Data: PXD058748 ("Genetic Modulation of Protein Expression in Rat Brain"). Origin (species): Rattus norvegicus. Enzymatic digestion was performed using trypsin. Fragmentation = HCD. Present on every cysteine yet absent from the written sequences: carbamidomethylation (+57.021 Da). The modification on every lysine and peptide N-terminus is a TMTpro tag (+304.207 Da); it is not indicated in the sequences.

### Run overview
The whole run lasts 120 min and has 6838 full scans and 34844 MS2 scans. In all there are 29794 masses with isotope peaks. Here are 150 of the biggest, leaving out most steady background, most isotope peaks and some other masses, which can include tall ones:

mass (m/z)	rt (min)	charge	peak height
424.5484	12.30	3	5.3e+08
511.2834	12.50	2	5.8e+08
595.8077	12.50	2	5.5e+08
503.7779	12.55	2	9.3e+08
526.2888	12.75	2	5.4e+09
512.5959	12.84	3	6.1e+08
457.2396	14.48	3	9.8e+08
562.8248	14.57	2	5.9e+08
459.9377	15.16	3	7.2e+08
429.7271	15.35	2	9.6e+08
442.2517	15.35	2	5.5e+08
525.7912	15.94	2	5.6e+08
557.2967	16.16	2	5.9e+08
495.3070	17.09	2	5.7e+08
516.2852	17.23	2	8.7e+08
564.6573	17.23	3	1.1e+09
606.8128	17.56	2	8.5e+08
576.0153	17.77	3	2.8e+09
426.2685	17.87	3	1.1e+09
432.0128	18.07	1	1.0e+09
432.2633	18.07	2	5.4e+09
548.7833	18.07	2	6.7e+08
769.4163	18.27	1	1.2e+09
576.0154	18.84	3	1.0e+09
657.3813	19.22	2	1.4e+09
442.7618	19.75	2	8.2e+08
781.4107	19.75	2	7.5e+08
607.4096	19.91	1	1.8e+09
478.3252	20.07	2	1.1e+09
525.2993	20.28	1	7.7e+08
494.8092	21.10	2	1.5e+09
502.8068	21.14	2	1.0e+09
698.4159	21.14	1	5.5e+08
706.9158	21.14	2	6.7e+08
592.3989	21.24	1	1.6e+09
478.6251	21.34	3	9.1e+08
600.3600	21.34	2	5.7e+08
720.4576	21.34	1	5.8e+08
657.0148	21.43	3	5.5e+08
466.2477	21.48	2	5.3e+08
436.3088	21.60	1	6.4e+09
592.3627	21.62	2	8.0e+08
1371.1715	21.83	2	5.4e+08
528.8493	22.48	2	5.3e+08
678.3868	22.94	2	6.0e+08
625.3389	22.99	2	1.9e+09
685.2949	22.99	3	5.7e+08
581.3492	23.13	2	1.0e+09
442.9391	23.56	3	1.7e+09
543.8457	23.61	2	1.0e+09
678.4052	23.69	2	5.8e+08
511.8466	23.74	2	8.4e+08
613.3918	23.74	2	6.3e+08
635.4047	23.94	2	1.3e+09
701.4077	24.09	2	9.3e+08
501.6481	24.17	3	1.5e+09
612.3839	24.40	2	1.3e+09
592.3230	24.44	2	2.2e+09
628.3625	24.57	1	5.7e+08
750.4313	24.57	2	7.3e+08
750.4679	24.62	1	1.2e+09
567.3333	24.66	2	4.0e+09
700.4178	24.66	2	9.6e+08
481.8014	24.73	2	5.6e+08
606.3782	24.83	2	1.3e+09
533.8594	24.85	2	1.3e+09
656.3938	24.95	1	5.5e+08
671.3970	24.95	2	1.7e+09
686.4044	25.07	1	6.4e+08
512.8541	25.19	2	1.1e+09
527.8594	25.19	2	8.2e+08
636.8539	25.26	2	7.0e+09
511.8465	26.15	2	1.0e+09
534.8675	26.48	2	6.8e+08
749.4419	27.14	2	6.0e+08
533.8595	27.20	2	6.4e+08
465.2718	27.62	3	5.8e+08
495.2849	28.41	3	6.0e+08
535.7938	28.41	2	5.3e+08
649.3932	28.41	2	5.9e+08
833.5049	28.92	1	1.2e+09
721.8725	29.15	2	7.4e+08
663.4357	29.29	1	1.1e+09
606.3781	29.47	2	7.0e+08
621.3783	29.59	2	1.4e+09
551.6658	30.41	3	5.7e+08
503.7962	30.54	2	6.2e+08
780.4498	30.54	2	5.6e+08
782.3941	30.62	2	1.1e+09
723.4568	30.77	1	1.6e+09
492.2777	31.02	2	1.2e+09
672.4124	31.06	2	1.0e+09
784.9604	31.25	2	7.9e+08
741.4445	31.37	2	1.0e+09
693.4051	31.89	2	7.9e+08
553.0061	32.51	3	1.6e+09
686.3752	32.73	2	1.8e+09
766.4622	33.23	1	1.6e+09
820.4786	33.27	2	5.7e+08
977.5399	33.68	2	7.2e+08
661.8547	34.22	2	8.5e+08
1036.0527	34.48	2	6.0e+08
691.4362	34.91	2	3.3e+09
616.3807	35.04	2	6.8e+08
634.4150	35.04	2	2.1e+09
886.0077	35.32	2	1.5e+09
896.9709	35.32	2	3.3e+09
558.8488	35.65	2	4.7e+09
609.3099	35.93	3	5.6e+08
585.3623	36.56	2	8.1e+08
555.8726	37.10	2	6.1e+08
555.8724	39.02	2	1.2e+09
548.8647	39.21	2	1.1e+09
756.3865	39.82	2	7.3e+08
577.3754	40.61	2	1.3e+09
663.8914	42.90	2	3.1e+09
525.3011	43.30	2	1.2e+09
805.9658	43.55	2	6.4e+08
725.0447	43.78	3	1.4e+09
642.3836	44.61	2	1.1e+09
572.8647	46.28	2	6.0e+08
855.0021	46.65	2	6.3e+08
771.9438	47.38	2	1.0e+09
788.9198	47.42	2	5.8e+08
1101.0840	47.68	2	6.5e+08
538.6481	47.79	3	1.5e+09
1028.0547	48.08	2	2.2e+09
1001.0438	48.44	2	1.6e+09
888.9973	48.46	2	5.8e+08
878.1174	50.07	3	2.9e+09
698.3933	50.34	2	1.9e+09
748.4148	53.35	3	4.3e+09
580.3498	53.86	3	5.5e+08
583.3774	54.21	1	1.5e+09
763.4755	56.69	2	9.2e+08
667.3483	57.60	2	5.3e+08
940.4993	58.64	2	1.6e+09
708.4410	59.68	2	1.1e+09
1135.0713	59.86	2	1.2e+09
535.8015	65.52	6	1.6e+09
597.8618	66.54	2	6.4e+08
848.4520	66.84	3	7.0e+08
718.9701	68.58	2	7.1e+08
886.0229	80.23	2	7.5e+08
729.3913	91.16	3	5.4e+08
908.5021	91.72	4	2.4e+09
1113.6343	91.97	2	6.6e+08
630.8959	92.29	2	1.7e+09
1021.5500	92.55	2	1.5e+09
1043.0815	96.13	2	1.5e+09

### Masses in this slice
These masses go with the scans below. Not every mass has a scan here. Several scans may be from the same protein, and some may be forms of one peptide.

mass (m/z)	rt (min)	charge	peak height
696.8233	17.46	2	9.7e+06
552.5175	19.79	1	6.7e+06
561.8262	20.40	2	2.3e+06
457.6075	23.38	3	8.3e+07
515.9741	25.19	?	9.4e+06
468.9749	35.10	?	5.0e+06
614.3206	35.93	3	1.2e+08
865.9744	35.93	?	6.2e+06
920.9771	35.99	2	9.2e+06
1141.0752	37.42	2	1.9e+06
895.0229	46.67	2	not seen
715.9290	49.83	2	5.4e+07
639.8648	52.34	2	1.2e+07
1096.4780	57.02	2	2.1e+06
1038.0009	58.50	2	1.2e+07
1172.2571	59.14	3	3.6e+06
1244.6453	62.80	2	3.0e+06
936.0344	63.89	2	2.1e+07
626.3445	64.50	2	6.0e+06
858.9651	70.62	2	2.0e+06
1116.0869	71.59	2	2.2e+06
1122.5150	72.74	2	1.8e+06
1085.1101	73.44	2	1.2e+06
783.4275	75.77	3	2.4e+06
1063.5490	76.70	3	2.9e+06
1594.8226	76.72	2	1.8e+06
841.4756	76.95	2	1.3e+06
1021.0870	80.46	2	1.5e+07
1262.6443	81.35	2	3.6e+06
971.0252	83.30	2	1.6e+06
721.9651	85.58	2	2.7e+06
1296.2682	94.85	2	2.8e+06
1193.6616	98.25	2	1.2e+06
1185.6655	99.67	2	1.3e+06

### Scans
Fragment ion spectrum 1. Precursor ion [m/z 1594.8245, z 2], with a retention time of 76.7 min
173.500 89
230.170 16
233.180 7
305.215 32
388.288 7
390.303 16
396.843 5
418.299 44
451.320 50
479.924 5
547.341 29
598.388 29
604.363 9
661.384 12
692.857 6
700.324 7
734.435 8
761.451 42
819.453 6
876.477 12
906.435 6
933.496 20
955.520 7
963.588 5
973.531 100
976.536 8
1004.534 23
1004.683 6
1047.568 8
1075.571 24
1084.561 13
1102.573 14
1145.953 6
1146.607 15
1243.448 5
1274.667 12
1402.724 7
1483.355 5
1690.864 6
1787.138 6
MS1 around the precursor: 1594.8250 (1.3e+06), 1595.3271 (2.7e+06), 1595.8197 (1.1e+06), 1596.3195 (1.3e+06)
Proposed peptide: IEGGTGNAAAQQNSLEQLEPDYFK (prob. 0.99)
Source protein: Receptor-binding cancer antigen expressed on SiSo cells (Ebag9, Q5PQP2)
Peaks accounted for: 973.531 y5, 451.320 y1, 418.299 b1, 761.451 y3, 305.215 intact tag, 598.388 y2, 547.341 b2, 1075.571 b9, 1004.534 b8, 933.496 b7, 390.303 a1, 1146.607 b10, 1102.573 y6, 1084.561 y6-18, 1274.667 b11, 661.384 b4, 876.477 y4, 604.363 b3, 976.536 a8, 955.520 y5-18, 1402.724 b12, 819.453 b6

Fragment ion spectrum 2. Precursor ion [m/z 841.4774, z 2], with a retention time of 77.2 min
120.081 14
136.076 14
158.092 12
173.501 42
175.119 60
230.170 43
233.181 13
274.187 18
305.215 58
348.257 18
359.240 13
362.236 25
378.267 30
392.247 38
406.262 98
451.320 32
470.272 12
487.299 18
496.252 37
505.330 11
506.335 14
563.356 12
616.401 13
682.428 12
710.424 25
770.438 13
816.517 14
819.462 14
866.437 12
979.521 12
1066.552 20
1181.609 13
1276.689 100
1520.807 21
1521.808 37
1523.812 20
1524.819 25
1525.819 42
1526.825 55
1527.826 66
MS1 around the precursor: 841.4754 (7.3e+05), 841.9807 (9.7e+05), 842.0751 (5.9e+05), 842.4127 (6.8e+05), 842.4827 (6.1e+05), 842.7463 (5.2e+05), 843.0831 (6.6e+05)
Proposed peptide: TPISLLQEYGTR (prob. 0.99)
Source protein: RISC-loading complex subunit TARBP2 (Tarbp2, Q3SWU0)
Peaks accounted for: 1276.689 y11, 406.262 b1, 175.119 y1, 305.215 intact tag, 496.252 y4, 378.267 a1, 1066.552 y9, 816.517 b5, 136.076 immonium Y, 616.401 b3, 866.437 y7, 158.092 y1-17, 979.521 y8

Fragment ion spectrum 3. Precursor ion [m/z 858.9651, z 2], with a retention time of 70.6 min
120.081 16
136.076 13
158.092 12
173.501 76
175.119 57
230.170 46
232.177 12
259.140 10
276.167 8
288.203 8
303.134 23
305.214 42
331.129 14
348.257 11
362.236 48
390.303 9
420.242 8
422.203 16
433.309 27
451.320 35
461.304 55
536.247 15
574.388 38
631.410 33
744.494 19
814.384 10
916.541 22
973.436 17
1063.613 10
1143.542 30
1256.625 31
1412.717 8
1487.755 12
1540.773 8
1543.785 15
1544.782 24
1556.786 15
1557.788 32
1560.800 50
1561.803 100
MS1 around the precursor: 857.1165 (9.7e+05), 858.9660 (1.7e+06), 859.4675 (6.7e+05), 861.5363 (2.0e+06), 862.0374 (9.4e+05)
Proposed peptide: GVLGIDGFTNYTR (prob. 0.99)
Source protein: Phosphoinositide phospholipase C (Plch2, A0A8I6GE85)
Peaks accounted for: 175.119 y1, 461.304 b2, 362.236 b1, 305.214 intact tag, 574.388 b3, 631.410 b4, 1256.625 y11, 1143.542 y10, 433.309 a2, 916.541 b7, 744.494 b5, 973.436 y8, 120.081 immonium F, 422.203 y3-17, 536.247 y4-17, 136.076 immonium Y, 158.092 y1-17, 259.140 y2-17, 1063.613 b8, 276.167 y2

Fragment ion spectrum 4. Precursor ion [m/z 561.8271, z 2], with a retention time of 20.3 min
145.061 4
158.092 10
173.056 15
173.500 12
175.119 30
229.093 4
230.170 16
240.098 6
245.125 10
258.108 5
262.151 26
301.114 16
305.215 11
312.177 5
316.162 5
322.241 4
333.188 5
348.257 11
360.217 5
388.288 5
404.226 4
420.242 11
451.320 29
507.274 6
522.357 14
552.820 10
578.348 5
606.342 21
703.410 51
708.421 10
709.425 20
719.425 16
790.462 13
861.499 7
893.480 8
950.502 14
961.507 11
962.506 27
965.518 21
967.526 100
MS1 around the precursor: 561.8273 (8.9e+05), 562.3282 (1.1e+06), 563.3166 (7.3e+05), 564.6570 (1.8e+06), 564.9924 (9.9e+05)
Proposed peptide: DSVLAASR (prob. 0.99)
Source protein: Inositol 1,4,5-trisphosphate-gated calcium channel ITPR1 (Itpr1, P29994)
Peaks accounted for: 703.410 y7, 175.119 y1, 262.151 y2, 606.342 b3, 719.425 b4, 790.462 b5, 305.215 intact tag, 420.242 b1, 158.092 y1-17, 552.820 precursor-18(2+), 245.125 y2-17, 861.499 b6, 507.274 b2, 316.162 y3-17, 578.348 a3, 333.188 y3, 404.226 y4

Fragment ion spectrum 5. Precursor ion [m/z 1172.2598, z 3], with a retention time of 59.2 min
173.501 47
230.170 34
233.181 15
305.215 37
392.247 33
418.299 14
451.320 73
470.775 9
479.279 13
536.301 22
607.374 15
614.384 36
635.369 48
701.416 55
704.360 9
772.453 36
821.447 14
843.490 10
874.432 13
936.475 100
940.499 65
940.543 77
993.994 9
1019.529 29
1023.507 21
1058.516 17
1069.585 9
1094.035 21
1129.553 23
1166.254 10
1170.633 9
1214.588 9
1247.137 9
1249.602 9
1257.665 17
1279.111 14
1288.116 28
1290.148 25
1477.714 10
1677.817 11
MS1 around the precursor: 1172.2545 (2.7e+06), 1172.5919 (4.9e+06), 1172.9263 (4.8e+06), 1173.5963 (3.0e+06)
Proposed peptide: SSGVWDSPELDRNPAAEAASTEPAASYK (prob. 0.99)
Source protein: Rho guanine nucleotide exchange factor 11 (Arhgef11, Q9ES67)
Peaks accounted for: 936.475 b6, 940.543 y6, 451.320 y1, 701.416 y3, 635.369 b4, 305.215 intact tag, 772.453 y4, 614.384 y2, 392.247 b1, 1019.529 y17(2+), 1288.116 b22(2+), 1290.148 y22(2+), 1129.553 b19(2+), 536.301 b3, 1094.035 b18(2+), 1023.507 b7, 1257.665 y9, 1058.516 b17(2+), 607.374 a4, 821.447 b5, 1279.111 b22-18(2+), 479.279 b2, 874.432 b13(2+), 1166.254 precursor-18(3+), 1477.714 b11, 843.490 y5, 470.775 y6(2+), 1069.585 y7, 1214.588 b21-18(2+), 993.994 b16(2+), 1249.602 b9, 1170.633 y8

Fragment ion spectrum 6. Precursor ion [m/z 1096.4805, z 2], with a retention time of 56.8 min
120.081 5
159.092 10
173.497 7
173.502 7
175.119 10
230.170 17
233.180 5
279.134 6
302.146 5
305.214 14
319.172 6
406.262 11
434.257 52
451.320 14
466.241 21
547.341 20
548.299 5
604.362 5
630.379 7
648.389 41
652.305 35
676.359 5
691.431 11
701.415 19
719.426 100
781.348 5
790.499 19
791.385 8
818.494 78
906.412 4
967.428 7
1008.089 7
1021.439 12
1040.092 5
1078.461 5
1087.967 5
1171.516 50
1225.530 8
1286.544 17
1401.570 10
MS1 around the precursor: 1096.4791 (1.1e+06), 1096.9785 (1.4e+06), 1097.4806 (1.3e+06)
Proposed peptide: ENQDDDGFWEGEFSGR (prob. 0.99)
Source protein: F-BAR and double SH3 domains protein 2 (Fchsd2, A0A0G2K219)
Peaks accounted for: 434.257 b1, 1171.516 y10, 652.305 y6, 466.241 y4, 1286.544 y11, 305.214 intact tag, 1021.439 b6, 406.262 a1, 159.092 immonium W, 175.119 y1, 1401.570 y12, 1225.530 b8, 791.385 b4, 967.428 y8, 319.172 y3, 676.359 b3, 548.299 b2, 781.348 y7, 120.081 immonium F, 302.146 y3-17, 1087.967 precursor-17(2+), 1078.461 b7, 906.412 b5

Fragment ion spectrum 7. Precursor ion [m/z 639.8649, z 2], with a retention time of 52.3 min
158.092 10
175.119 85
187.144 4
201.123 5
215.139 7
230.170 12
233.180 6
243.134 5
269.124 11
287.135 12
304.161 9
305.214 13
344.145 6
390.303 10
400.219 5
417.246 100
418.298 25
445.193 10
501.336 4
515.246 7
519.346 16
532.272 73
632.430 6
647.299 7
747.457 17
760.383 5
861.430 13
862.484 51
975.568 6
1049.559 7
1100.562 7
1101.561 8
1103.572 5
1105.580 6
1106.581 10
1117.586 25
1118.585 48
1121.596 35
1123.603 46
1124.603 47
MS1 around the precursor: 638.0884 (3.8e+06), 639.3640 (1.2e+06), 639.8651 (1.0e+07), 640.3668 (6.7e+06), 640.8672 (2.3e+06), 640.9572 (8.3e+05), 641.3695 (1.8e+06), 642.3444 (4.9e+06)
Proposed peptide: LTLDDIER (prob. 0.99)
Source protein: Ubiquitin-like protein 4A (Ubl4a, B2GV38)
Peaks accounted for: 417.246 y3, 175.119 y1, 532.272 y4, 862.484 b5, 418.298 b1, 747.457 b4, 519.346 b2, 861.430 y7, 305.214 intact tag, 287.135 y2-17, 390.303 a1, 445.193 internal TLDD, 158.092 y1-17, 304.161 y2, 215.139 internal TL, 647.299 y5, 515.246 y4-17, 632.430 b3, 975.568 b6, 344.145 internal LDD, 243.134 internal IE, 400.219 y3-17, 760.383 y6, 501.336 b2-18, 187.144 internal TL-28

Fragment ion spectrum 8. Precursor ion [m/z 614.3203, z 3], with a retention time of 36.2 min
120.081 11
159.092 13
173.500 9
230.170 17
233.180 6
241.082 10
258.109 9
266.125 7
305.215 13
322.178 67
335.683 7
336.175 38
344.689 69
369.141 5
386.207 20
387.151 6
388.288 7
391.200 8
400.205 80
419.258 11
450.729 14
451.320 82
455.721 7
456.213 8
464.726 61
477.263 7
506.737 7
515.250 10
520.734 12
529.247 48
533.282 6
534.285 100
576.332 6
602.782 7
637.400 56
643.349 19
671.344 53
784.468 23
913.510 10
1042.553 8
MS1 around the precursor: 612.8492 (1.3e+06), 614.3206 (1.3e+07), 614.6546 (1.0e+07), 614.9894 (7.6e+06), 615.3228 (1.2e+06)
Proposed peptide: NDHQEEFWK (prob. 0.99)
Source protein: Aminopeptidase B (Rnpep, O09175)
Peaks accounted for: 534.285 b2, 451.320 y1, 400.205 b4(2+), 464.726 b5(2+), 637.400 y2, 671.344 b3, 529.247 b6(2+), 336.175 b3(2+), 784.468 y3, 643.349 a3, 305.215 intact tag, 159.092 immonium W, 520.734 b6-17(2+), 419.258 b1, 120.081 immonium F, 913.510 y4, 258.109 internal QE, 1042.553 y5, 456.213 b5-17(2+), 391.200 b4-18(2+), 455.721 b5-18(2+), 266.125 internal HQ, 602.782 b7(2+), 387.151 internal QEE, 369.141 internal QEE-18

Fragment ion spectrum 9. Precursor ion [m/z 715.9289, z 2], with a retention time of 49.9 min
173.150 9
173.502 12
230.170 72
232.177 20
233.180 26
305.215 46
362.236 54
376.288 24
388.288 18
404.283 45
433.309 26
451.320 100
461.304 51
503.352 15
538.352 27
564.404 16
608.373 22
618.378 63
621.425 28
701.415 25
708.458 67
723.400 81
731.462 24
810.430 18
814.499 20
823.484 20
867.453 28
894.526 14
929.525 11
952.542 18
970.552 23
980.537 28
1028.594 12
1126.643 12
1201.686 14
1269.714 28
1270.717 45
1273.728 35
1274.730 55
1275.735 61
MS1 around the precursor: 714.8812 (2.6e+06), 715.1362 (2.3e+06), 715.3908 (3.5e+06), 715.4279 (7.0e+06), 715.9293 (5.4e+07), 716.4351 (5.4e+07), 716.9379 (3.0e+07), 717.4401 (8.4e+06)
Proposed peptide: GVFDSGLK (prob. 0.99)
Source protein: Succinate--CoA ligase [GDP-forming] subunit beta, mitochondrial (Suclg2, A0A8I6AHY6)
Peaks accounted for: 451.320 y1, 723.400 b4, 708.458 y4, 362.236 b1, 461.304 b2, 305.215 intact tag, 621.425 y3, 867.453 b6, 980.537 b7, 433.309 a2, 970.552 y6, 608.373 b3, 823.484 y5, 810.430 b5, 952.542 y6-18, 564.404 y2

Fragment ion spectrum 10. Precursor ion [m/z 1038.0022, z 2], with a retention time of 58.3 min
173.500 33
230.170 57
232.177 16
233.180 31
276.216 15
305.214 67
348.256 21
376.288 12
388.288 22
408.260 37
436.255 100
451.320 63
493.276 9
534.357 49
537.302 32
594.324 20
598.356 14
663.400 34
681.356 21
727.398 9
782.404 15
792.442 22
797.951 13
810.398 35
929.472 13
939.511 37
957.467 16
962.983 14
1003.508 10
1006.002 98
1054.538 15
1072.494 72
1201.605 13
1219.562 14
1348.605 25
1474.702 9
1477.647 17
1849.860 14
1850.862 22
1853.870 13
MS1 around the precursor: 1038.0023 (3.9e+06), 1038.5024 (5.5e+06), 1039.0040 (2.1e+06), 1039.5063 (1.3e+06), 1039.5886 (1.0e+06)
Proposed peptide: MTGSEFDFEEM[Oxidation]K (prob. 0.99)
Source protein: Rab GDP dissociation inhibitor beta (Gdi2, P50399)
Peaks accounted for: 436.255 b1, 1006.002 precursor-64(2+), 1072.494 b7, 305.214 intact tag, 451.320 y1, 534.357 y2-64, 939.511 y5-64, 408.260 a1, 810.398 b5, 663.400 y3-64, 537.302 b2, 1348.605 b9, 792.442 y4-64, 681.356 b4, 594.324 b3, 1477.647 b10, 957.467 b6, 1054.538 y6-64, 782.404 a5, 598.356 y2, 1219.562 b8, 1201.605 y7-64, 929.472 a6, 1003.508 y5, 1474.702 y10-64, 727.398 y3

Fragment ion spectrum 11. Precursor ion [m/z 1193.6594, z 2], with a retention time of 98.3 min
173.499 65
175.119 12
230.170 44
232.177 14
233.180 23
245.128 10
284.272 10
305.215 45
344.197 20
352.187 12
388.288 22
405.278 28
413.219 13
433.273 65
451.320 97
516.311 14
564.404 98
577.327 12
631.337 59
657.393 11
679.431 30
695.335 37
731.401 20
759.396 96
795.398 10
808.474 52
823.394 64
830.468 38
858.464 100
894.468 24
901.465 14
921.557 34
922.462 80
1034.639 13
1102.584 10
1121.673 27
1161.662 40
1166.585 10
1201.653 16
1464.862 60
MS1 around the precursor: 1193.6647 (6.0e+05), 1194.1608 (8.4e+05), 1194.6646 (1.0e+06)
Proposed peptide: QM[Oxidation]DQVPFVSLIEDLK (prob. 0.99)
Source protein: Kinectin 1 (Ktn1, A0A8I6A4W2)
Peaks accounted for: 858.464 b5-64, 564.404 y2, 451.320 y1, 759.396 b4-64, 922.462 b5, 433.273 b1, 823.394 b4, 1464.862 y10, 631.337 b3-64, 808.474 y4, 305.215 intact tag, 1161.662 precursor-64(2+), 695.335 b3, 921.557 y5, 679.431 y3, 405.278 a1, 1121.673 y7, 894.468 a5, 344.197 internal VPF, 1201.653 b8-64, 516.311 b2-64, 1034.639 y6, 657.393 internal PFVSLI, 795.398 a4, 1102.584 b7-64, 245.128 internal PF, 1166.585 b7

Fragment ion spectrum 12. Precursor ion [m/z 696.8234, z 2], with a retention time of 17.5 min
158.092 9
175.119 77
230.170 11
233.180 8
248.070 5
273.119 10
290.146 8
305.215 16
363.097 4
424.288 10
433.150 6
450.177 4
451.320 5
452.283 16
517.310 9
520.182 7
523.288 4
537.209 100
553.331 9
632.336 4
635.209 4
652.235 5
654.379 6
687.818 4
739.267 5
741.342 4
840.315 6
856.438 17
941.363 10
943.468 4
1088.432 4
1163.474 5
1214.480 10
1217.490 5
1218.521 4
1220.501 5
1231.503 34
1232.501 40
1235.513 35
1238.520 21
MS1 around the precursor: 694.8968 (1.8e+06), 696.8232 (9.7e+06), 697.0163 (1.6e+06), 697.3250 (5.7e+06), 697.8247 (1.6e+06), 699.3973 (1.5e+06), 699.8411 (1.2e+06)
Proposed peptide: FTTSDSCDR (prob. 0.99)
Source protein: TLE family member 5 (Tle5, P63003)
Peaks accounted for: 537.209 y4, 175.119 y1, 856.438 b5, 452.283 b1, 305.215 intact tag, 273.119 y2-17, 424.288 a1, 941.363 y8, 158.092 y1-17, 553.331 b2, 290.146 y2, 520.182 y4-17, 433.150 y3-17, 840.315 y7, 654.379 b3, 739.267 y6, 248.070 internal SC, 652.235 y5, 635.209 y5-17, 687.818 precursor-18(2+), 943.468 b6, 363.097 internal DSC, 450.177 y3, 1218.521 b8

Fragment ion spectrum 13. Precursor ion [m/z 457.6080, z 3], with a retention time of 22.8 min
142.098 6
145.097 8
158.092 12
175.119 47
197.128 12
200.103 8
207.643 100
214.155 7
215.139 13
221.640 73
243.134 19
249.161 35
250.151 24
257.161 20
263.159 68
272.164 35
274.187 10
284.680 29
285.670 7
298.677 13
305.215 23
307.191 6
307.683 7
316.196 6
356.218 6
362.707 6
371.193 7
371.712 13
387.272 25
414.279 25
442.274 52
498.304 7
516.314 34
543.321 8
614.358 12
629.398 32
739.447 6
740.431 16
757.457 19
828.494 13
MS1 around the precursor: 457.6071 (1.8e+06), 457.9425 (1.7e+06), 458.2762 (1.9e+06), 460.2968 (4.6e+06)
Proposed peptide: HTAQIEIVR (prob. 0.99)
Source protein: Inositol 1,4,5-trisphosphate-gated calcium channel ITPR1 (Itpr1, P29994) (or a close relative)
Peaks accounted for: 221.640 b1(2+), 263.159 b2-18(2+), 442.274 b1, 175.119 y1, 272.164 b2(2+), 516.314 y4, 629.398 y5, 414.279 a1, 387.272 y3, 305.215 intact tag, 257.161 y2-17, 757.457 y6, 243.134 internal IE, 740.431 y6-17, 828.494 y7, 298.677 b3-18(2+), 371.712 b4(2+), 215.139 internal IE-28, 614.358 b3, 158.092 y1-17, 274.187 y2, 543.321 b2, 200.103 internal AQ, 307.683 b3(2+), 498.304 y4-18, 371.193 internal QIE, 356.218 internal IEI, 362.707 b4-18(2+), 739.447 y6-18

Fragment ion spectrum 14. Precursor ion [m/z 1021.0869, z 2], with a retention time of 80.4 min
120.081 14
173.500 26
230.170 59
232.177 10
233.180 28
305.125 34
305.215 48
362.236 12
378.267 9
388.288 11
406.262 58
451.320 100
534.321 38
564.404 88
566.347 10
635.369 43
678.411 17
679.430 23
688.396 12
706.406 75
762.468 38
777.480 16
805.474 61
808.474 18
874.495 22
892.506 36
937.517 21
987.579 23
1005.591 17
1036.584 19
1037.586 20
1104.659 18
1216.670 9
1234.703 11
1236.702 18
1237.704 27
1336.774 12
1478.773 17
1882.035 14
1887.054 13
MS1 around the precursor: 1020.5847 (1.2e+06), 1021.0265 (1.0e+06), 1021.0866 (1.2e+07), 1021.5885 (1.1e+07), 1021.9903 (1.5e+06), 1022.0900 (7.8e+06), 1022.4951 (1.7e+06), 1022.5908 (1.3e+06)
Proposed peptide: TQTAVSIVEEDLK (prob. 0.99)
Source protein: MIA SH3 domain ER export factor 3 (Mia3, A0ABK0LMS4)
Peaks accounted for: 451.320 y1, 564.404 y2, 706.406 b4, 805.474 b5, 406.262 b1, 305.215 intact tag, 635.369 b3, 534.321 b2, 892.506 b6, 1237.704 y8 M+1, 679.430 y3, 987.579 b7-18, 874.495 b6-18, 937.517 y5, 1037.586 y6 M+1, 1036.584 y6, 808.474 y4, 1104.659 b8, 1236.702 y8, 1005.591 b7, 678.411 a4, 777.480 a5, 688.396 b4-18, 1216.670 b9-17, 378.267 a1

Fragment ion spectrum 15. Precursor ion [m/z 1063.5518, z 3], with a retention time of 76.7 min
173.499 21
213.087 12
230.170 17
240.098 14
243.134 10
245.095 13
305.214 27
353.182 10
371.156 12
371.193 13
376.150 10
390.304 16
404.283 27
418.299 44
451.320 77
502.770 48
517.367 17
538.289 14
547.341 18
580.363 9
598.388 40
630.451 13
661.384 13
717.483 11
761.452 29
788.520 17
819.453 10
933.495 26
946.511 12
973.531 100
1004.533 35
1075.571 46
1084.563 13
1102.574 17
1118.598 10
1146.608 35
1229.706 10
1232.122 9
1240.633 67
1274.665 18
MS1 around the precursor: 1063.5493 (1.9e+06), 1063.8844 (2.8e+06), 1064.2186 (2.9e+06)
The same neutral mass as scan 1, in a different charge state and at about the same time. The peaks in common include scan 1's b9, b10, b11, y1, y2, y3, y5 and y6.
Proposed peptide: IEGGTGNAAAQQNSLEQLEPDYFK (prob. 0.99)
Source protein: Receptor-binding cancer antigen expressed on SiSo cells (Ebag9, Q5PQP2)
Peaks accounted for: 973.531 y5, 451.320 y1, 1075.571 b9, 418.299 b1, 598.388 y2, 1146.608 b10, 1004.533 b8, 761.452 y3, 305.214 intact tag, 933.495 b7, 1274.665 b11, 547.341 b2, 1102.574 y6, 390.304 a1, 661.384 b4, 371.193 internal LEQ, 1084.563 y6-18, 213.087 internal PD, 819.453 b6, 353.182 internal LEQ-18, 243.134 internal LE, 376.150 internal PDY

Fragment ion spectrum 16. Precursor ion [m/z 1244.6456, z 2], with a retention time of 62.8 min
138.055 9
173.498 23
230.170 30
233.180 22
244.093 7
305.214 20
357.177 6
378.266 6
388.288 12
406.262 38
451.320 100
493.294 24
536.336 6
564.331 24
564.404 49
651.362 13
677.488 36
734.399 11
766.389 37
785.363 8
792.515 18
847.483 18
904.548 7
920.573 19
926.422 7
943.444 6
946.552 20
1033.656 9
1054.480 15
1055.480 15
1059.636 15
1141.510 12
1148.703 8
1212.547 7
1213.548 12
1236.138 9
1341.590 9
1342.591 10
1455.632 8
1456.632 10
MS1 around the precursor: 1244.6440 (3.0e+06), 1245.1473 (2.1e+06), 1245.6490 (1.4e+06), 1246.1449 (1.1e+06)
Proposed peptide: TSASDCQSAENIQDILK (prob. 0.99)
Source protein: RCG45495, isoform CRA_a (Golga2, A6JU51)
Peaks accounted for: 451.320 y1, 564.404 y2, 406.262 b1, 766.389 b5, 677.488 y3, 564.331 b3, 493.294 b2, 305.214 intact tag, 920.573 y5, 792.515 y4, 1055.480 b7 M+1, 1054.480 b7, 651.362 b4, 1141.510 b8, 1456.632 b11 M+1, 1342.591 b10 M+1, 1341.590 b10, 1033.656 y6, 1236.138 precursor-17(2+), 1455.632 b11, 244.093 internal EN, 926.422 b6, 1212.547 b9, 536.336 a3, 378.266 a1, 357.177 internal ENI

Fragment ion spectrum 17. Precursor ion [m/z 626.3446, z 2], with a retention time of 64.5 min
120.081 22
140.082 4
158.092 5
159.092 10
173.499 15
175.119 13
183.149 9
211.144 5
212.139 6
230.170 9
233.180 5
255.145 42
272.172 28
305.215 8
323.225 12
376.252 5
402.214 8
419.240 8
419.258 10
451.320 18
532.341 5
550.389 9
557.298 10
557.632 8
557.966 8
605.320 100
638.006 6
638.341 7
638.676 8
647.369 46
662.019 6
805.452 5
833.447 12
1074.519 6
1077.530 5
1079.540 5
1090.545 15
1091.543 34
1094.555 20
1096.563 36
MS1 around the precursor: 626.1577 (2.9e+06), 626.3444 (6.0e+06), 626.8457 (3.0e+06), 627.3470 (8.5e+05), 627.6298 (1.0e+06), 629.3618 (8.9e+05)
Proposed peptide: NLDWFPR (prob. 0.99)
Source protein: Inositol 1,4,5-trisphosphate-gated calcium channel ITPR1 (Itpr1, P29994) (or a close relative)
Peaks accounted for: 605.320 y4, 647.369 b3, 255.145 y2-17, 272.172 y2, 120.081 immonium F, 175.119 y1, 833.447 b4, 159.092 immonium W, 419.258 b1, 305.215 intact tag, 419.240 y3, 402.214 y3-17, 532.341 b2, 158.092 y1-17, 805.452 a4

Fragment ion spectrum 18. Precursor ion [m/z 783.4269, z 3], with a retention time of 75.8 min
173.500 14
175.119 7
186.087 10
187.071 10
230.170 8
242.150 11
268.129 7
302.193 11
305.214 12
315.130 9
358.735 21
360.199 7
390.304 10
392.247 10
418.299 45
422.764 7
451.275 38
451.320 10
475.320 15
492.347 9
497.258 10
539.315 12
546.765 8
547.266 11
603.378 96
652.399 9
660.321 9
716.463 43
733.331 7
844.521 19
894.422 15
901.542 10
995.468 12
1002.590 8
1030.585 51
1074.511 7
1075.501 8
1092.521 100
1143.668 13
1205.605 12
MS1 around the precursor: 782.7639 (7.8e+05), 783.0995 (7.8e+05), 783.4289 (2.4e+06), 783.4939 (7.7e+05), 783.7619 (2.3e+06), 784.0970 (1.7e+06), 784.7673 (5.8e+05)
Proposed peptide: IGQLQGEIIPTSFYHQGR (prob. 0.99)
Source protein: ADAM metallopeptidase domain 23 (Adam23, A0A8I6AMQ9)
Peaks accounted for: 1092.521 y9, 603.378 b3, 1030.585 b7, 418.299 b1, 716.463 b4, 844.521 b5, 475.320 b2, 894.422 y7, 1143.668 b8, 1205.605 y10, 995.468 y8, 305.214 intact tag, 242.150 internal QL, 186.087 internal GQ, 497.258 y4, 901.542 b6, 187.071 internal GE, 390.304 a1, 660.321 y5, 315.130 internal QGE, 1075.501 y9-17, 1002.590 a7, 546.765 y9(2+), 1074.511 y9-18, 360.199 y3, 733.331 internal PTSFYH, 175.119 y1

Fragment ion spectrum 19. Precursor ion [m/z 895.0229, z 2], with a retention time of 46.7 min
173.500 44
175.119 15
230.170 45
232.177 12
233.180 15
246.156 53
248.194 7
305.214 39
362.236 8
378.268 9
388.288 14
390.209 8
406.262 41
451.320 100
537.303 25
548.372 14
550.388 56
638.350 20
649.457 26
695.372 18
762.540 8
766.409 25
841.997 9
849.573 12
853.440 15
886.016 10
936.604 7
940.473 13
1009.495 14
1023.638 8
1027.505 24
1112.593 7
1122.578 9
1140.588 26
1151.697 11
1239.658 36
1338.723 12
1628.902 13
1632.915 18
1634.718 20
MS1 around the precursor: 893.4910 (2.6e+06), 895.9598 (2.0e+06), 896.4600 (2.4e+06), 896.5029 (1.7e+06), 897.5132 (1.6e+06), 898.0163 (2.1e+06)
Proposed peptide: TMTGASSSLVVK (prob. 0.99)
Source protein: CUGBP, Elav-like family member 6 (Celf6, A0A8I6GE07)
Peaks accounted for: 451.320 y1, 550.388 y2, 406.262 b1, 305.214 intact tag, 1239.658 b10, 1140.588 b9, 649.457 y3, 766.409 b5, 537.303 b2, 1027.505 b8, 638.350 b3, 695.372 b4, 853.440 b6, 1009.495 b8-18, 940.473 b7, 849.573 y5, 1338.723 b11, 1151.697 y9, 886.016 precursor-18(2+), 1122.578 b9-18, 378.268 a1, 762.540 y4, 1023.638 y7, 1112.593 a9, 936.604 y6

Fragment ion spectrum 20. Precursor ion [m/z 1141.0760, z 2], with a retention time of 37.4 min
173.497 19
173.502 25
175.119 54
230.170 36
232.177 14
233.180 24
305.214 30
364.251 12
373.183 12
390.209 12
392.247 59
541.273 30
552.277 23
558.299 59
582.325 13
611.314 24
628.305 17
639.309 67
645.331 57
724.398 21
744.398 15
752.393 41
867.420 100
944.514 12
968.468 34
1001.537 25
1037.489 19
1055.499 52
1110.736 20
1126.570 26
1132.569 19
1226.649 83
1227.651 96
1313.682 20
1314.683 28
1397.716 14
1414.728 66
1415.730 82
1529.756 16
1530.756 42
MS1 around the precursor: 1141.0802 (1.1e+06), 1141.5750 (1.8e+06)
Proposed peptide: SCSIDTSPGAGSLVSPASQR (prob. 0.99)
Source protein: LIM domain kinase 1 (Limk1, P53669)
Peaks accounted for: 867.420 b5, 1227.651 y13 M+1, 1226.649 y13, 1415.730 y15 M+1, 639.309 b3, 1414.728 y15, 558.299 y5, 392.247 b1, 645.331 y6, 175.119 y1, 1055.499 b7, 752.393 b4, 968.468 b6, 305.214 intact tag, 541.273 y5-17, 1314.683 y14 M+1, 1001.537 y10, 611.314 a3, 552.277 b2, 724.398 a4, 1313.682 y14, 1132.569 precursor-17(2+), 1037.489 b7-18, 628.305 y6-17, 1529.756 y16, 744.398 y7, 390.209 y3, 373.183 y3-17, 944.514 y9, 364.251 a1

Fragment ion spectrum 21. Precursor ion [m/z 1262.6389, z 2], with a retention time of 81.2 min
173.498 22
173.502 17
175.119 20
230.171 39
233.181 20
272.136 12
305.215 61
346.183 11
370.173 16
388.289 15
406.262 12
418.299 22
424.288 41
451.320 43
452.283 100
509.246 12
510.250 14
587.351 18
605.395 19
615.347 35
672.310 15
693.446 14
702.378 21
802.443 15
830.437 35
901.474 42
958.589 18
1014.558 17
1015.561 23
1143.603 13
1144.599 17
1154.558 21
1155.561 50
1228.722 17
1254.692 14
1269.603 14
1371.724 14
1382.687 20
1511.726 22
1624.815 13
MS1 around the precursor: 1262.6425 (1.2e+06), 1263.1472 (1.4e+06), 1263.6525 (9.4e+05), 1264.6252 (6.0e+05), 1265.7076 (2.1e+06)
Proposed peptide: FYSQAIELNPSNAIYYGNR (prob. 0.99)
Source protein: Serine/threonine-protein phosphatase 5 (Ppp5c, P53042)
Peaks accounted for: 452.283 b1, 305.215 intact tag, 901.474 b5, 424.288 a1, 615.347 b2, 830.437 b4, 702.378 b3, 1154.558 y10, 175.119 y1, 587.351 a2, 1014.558 b6, 1144.599 b7 M+1, 370.173 internal PSNA, 672.310 y5, 802.443 a4, 1143.603 b7, 272.136 y2-17, 509.246 y4, 346.183 y3

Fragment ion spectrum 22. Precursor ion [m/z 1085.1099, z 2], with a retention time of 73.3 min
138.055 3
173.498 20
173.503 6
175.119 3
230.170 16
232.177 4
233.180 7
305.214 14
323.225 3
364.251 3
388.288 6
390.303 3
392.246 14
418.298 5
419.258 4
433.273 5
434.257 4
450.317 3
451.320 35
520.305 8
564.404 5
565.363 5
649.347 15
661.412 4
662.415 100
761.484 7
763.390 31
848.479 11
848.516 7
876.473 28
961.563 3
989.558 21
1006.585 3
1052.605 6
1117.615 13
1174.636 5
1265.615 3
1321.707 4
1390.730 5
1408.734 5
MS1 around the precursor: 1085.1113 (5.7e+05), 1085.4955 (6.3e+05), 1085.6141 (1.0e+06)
Proposed peptide: SQENILQGFSVPNK (prob. 0.99)
Source protein: Leucine zipper protein 1 (Luzp1, Q9ESV1)
Peaks accounted for: 662.415 y3, 451.320 y1, 763.390 b4, 876.473 b5, 989.558 b6, 649.347 b3, 392.246 b1, 305.214 intact tag, 1117.615 b7, 848.479 a5, 520.305 b2, 761.484 y4, 848.516 y5, 1052.605 y7, 1408.734 b10, 1174.636 b8, 1390.730 b10-18, 565.363 y2, 1321.707 b9, 961.563 a6, 364.251 a1

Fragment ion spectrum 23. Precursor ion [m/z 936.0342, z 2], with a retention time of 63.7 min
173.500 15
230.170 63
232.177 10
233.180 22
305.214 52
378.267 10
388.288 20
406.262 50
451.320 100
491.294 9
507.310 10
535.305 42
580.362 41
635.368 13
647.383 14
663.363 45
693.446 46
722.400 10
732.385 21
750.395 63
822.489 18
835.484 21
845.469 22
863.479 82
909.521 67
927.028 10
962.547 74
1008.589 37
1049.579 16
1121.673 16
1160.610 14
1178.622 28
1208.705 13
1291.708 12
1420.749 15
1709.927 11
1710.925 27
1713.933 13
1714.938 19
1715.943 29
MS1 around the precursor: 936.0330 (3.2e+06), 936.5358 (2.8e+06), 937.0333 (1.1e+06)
Proposed peptide: TEQSLVSELEK (prob. 0.99)
Source protein: Leucine zipper protein 1 (Luzp1, Q9ESV1)
Peaks accounted for: 451.320 y1, 863.479 b5, 962.547 b6, 909.521 y5, 750.395 b4, 305.214 intact tag, 406.262 b1, 693.446 y3, 663.363 b3, 535.305 b2, 580.362 y2, 1008.589 y6, 1178.622 b8, 845.469 b5-18, 835.484 a5, 732.385 b4-18, 822.489 y4, 1049.579 b7, 1121.673 y7, 1420.749 b10, 1160.610 b8-18, 635.368 a3, 1208.705 y8, 1291.708 b9, 507.310 a2, 927.028 precursor-18(2+), 378.267 a1, 722.400 a4

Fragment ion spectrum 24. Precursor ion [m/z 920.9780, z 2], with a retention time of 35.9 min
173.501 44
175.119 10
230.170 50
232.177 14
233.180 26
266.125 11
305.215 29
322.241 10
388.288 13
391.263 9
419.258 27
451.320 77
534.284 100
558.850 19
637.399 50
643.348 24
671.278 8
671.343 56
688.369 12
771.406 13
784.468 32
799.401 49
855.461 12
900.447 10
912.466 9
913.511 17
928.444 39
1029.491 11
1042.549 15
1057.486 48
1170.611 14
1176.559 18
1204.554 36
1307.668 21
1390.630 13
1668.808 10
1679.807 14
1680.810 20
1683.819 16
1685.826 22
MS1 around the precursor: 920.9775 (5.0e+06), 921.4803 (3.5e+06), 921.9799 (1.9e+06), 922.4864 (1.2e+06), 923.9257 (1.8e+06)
The same neutral mass as scan 8, in a different charge state and at about the same time. Recurring here: that scan's b1, b2, b3, y1, y2, y3, y4 and y5.
Proposed peptide: NDHQEEFWK (prob. 0.99)
Source protein: Aminopeptidase B (Rnpep, O09175)
Peaks accounted for: 534.284 b2, 451.320 y1, 671.343 b3, 637.399 y2, 799.401 b4, 1057.486 b6, 928.444 b5, 1204.554 b7, 784.468 y3, 305.215 intact tag, 419.258 b1, 643.348 a3, 1307.668 y7, 1176.559 a7, 913.511 y4, 1042.549 y5, 1170.611 y6, 1390.630 b8, 771.406 a4, 1029.491 a6, 266.125 internal HQ, 900.447 a5, 912.466 precursor-17(2+), 391.263 a1

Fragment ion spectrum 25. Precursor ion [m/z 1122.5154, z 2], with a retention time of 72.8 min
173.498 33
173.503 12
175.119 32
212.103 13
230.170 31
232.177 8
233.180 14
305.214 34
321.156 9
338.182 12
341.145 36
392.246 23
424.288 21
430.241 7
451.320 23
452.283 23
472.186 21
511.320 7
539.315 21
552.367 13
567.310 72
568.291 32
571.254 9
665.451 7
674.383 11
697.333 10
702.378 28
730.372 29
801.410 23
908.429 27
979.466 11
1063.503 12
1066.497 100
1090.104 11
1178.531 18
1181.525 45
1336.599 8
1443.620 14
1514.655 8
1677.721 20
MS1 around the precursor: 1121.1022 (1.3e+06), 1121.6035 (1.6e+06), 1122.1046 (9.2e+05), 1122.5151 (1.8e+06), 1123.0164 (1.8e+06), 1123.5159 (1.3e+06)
Proposed peptide: FDYAFDDSAPNEMVYR (prob. 0.99)
Source protein: Kinesin-like protein KIF2A (Kif2a, Q9WV63)
Peaks accounted for: 1066.497 y9, 567.310 b2, 1181.525 y10, 341.145 internal PNE, 305.214 intact tag, 568.291 y4, 175.119 y1, 730.372 b3, 702.378 a3, 908.429 y7, 801.410 b4, 452.283 b1, 424.288 a1, 472.186 internal PNEM, 539.315 a2, 1677.721 y14, 1178.531 b7, 1443.620 y12, 212.103 internal PN, 1063.503 b6, 338.182 y2, 979.466 y8, 697.333 y5, 321.156 y2-17, 571.254 internal PNEMV, 1514.655 y13, 1336.599 b9

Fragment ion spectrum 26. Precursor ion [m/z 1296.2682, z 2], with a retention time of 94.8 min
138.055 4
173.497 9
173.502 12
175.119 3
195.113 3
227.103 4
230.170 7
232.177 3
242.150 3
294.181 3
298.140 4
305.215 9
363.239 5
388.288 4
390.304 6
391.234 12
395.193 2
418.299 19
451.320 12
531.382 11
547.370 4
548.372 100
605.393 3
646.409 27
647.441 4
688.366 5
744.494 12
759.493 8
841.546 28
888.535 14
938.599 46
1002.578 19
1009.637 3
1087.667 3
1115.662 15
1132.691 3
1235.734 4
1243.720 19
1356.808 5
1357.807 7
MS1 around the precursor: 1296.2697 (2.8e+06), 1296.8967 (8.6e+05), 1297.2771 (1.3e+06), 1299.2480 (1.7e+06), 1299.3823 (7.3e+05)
Proposed peptide: LLDLENIQIPEAPPPVPK (prob. 0.99)
Source protein: Engulfment and cell motility 2 (Elmo2, A0A8I6G6K9)
Peaks accounted for: 548.372 y2, 938.599 y6, 841.546 y5, 646.409 b3, 1243.720 b8, 418.299 b1, 1002.578 b6, 1115.662 b7, 888.535 b5, 451.320 y1, 391.234 internal PPPV, 744.494 y4, 531.382 b2, 305.215 intact tag, 759.493 b4, 1357.807 b9 M+1, 390.304 a1, 1356.808 b9, 1235.734 y9, 227.103 internal PE, 647.441 y3, 298.140 internal PEA, 1087.667 a7, 1009.637 y7, 195.113 internal PP, 294.181 internal PPV, 242.150 internal IQ, 395.193 internal PEAP

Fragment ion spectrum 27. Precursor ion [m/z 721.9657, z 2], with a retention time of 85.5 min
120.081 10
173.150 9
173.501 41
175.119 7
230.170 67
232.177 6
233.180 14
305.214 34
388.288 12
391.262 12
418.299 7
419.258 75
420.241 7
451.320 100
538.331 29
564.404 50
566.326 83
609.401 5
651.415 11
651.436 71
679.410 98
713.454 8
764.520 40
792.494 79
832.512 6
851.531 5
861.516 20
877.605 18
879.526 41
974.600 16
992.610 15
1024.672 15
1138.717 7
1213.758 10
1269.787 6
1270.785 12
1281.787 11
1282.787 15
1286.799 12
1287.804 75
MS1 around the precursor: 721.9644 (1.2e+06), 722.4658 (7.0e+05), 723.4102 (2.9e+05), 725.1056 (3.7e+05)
Proposed peptide: NFLLSLK (prob. 0.99)
Source protein: Kinectin 1 (Ktn1, A0A8I6A4W2)
Peaks accounted for: 451.320 y1, 679.410 b3, 566.326 b2, 792.494 b4, 419.258 b1, 651.436 y3, 564.404 y2, 879.526 b5, 764.520 y4, 305.214 intact tag, 538.331 a2, 861.516 b5-18, 877.605 y5, 974.600 b6-18, 992.610 b6, 1024.672 y6, 391.262 a1, 651.415 a3, 120.081 immonium F, 713.454 precursor-17(2+), 851.531 a5

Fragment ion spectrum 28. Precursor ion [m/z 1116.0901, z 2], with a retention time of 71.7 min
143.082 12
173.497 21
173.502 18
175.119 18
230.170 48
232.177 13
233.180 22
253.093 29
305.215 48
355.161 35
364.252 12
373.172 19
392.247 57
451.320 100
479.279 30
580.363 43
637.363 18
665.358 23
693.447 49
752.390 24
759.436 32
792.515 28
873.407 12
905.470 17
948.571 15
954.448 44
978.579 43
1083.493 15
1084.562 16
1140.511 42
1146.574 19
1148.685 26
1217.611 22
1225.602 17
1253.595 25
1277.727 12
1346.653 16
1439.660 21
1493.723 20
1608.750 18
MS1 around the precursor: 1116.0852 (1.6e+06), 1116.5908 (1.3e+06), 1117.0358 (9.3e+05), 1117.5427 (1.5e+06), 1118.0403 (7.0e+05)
Proposed peptide: SSWSSDEGIGEVLEK (prob. 0.99)
Source protein: Transmembrane protein 94 (Tmem94, A0A8I6AA40)
Peaks accounted for: 451.320 y1, 392.247 b1, 693.447 y3, 305.215 intact tag, 954.448 b6, 978.579 y6, 580.363 y2, 1140.511 b8, 479.279 b2, 792.515 y4, 1148.685 y8, 1253.595 b9, 752.390 b4, 665.358 b3, 1439.660 b11, 637.363 a3, 1225.602 a9, 1083.493 b7, 364.252 a1, 1277.727 y9

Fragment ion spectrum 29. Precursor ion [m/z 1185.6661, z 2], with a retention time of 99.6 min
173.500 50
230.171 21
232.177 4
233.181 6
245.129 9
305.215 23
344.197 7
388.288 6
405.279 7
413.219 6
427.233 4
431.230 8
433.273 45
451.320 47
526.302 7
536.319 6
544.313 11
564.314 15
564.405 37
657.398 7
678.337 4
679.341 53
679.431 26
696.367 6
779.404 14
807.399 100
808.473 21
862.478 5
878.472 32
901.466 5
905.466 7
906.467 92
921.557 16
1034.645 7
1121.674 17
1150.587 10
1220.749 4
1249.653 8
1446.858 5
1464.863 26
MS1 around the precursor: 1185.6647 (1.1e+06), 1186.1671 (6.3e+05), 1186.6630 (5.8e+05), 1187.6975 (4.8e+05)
Compared with scan 11, this peptide measures about 15.99 Da lighter. Shared peaks include that scan's y1, y2, y3, y4, y5, y6, y7 and y10. Moved by the same mass: scan 11's b3 to 679.341, b4 to 807.399, b5 to 906.467, b7 to 1150.587.
Proposed peptide: QMDQVPFVSLIEDLK (prob. 0.99)
Source protein: Kinectin 1 (Ktn1, A0A8I6A4W2)
Peaks accounted for: 807.399 b4, 906.467 b5, 679.341 b3, 451.320 y1, 433.273 b1, 564.405 y2, 878.472 a5, 679.431 y3, 1464.863 y10, 305.215 intact tag, 808.473 y4, 1121.674 y7, 921.557 y5, 564.314 b2, 779.404 a4, 544.313 internal PFVSL, 1150.587 b7, 245.129 internal PF, 1249.653 b8, 431.230 internal PFVS, 657.398 internal PFVSLI, 344.197 internal VPF, 405.279 a1, 1034.645 y6, 536.319 a2, 1446.858 y10-18, 1220.749 y8

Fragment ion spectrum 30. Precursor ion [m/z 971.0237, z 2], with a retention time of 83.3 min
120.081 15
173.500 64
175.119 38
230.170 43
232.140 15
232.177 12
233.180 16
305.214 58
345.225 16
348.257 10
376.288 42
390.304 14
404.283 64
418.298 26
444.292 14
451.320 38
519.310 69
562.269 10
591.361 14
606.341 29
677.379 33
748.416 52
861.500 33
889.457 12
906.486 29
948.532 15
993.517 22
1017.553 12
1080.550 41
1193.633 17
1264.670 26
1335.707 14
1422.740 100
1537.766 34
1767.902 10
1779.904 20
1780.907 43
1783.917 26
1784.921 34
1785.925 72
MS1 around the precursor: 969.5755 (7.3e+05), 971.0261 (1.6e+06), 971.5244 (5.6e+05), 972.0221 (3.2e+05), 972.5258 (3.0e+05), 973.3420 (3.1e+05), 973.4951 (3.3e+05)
Proposed peptide: VDSAALSSPSMFVLGR (prob. 0.99)
Source protein: Nuclear pore complex protein Nup153 (Nup153, P49791)
Peaks accounted for: 1422.740 y14, 519.310 b2, 404.283 b1, 305.214 intact tag, 748.416 b5, 376.288 a1, 1080.550 y10, 175.119 y1, 1537.766 y15, 861.500 b6, 677.379 b4, 906.486 y8, 606.341 b3, 1264.670 y12, 993.517 y9, 1193.633 y11, 345.225 y3, 120.081 immonium F, 232.140 y2, 948.532 b7, 444.292 y4, 591.361 y5, 1335.707 y13, 1017.553 b8-18, 889.457 y8-17, 562.269 internal PSMFV

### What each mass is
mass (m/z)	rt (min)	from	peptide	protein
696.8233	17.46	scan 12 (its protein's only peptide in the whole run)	FTTSDSCDR	Tle5 (rests on one peptide)
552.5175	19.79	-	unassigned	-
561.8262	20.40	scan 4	DSVLAASR	Itpr1
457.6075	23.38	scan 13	HTAQIEIVR	Itpr1 (or a close relative)
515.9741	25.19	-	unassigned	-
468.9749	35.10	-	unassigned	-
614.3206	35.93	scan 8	NDHQEEFWK	Rnpep
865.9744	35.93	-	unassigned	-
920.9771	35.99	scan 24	NDHQEEFWK	Rnpep
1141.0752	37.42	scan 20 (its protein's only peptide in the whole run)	SCSIDTSPGAGSLVSPASQR	Limk1 (rests on one peptide)
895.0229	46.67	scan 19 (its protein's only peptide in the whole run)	TMTGASSSLVVK	Celf6 (rests on one peptide)
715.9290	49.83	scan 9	GVFDSGLK	Suclg2
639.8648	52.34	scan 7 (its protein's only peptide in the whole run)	LTLDDIER	Ubl4a (rests on one peptide)
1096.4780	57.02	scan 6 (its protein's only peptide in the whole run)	ENQDDDGFWEGEFSGR	Fchsd2 (rests on one peptide)
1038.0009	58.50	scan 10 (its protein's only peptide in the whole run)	MTGSEFDFEEM[Oxidation]K	Gdi2 (rests on one peptide)
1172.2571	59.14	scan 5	SSGVWDSPELDRNPAAEAASTEPAASYK	Arhgef11
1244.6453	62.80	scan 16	TSASDCQSAENIQDILK	Golga2
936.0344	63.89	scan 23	TEQSLVSELEK	Luzp1
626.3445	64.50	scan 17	NLDWFPR	Itpr1 (or a close relative)
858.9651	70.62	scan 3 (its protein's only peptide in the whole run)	GVLGIDGFTNYTR	Plch2 (rests on one peptide)
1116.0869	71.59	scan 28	SSWSSDEGIGEVLEK	Tmem94
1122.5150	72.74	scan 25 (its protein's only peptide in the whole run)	FDYAFDDSAPNEMVYR	Kif2a (rests on one peptide)
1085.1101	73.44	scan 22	SQENILQGFSVPNK	Luzp1
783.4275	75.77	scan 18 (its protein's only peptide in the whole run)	IGQLQGEIIPTSFYHQGR	Adam23 (rests on one peptide)
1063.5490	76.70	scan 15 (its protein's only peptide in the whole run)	IEGGTGNAAAQQNSLEQLEPDYFK	Ebag9 (rests on one peptide)
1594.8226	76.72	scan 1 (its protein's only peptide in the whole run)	IEGGTGNAAAQQNSLEQLEPDYFK	Ebag9 (rests on one peptide)
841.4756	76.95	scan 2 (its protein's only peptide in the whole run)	TPISLLQEYGTR	Tarbp2 (rests on one peptide)
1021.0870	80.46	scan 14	TQTAVSIVEEDLK	Mia3
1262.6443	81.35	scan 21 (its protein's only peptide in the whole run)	FYSQAIELNPSNAIYYGNR	Ppp5c (rests on one peptide)
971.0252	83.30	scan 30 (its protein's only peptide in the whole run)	VDSAALSSPSMFVLGR	Nup153 (rests on one peptide)
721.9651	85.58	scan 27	NFLLSLK	Ktn1
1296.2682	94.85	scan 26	LLDLENIQIPEAPPPVPK	Elmo2
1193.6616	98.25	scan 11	QM[Oxidation]DQVPFVSLIEDLK	Ktn1
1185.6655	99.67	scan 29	QMDQVPFVSLIEDLK	Ktn1

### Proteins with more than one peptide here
- Scans 4, 13 and 17: 3 peptides of Inositol 1,4,5-trisphosphate-gated calcium channel ITPR1 (Itpr1, P29994). These scans cover residues 1588-1595, 2192-2200 and 2671-2677 of its 2750 residues. 2 of the peptides could also come from a close relative.
- Scans 11, 27 and 29: 2 peptides of Kinectin 1 (Ktn1, A0A8I6A4W2). These scans cover residues 288-294 and 788-802 of its 1325 residues.
- Scans 22 and 23: 2 peptides of Leucine zipper protein 1 (Luzp1, Q9ESV1). These scans cover residues 175-185 and 612-625 of its 1051 residues.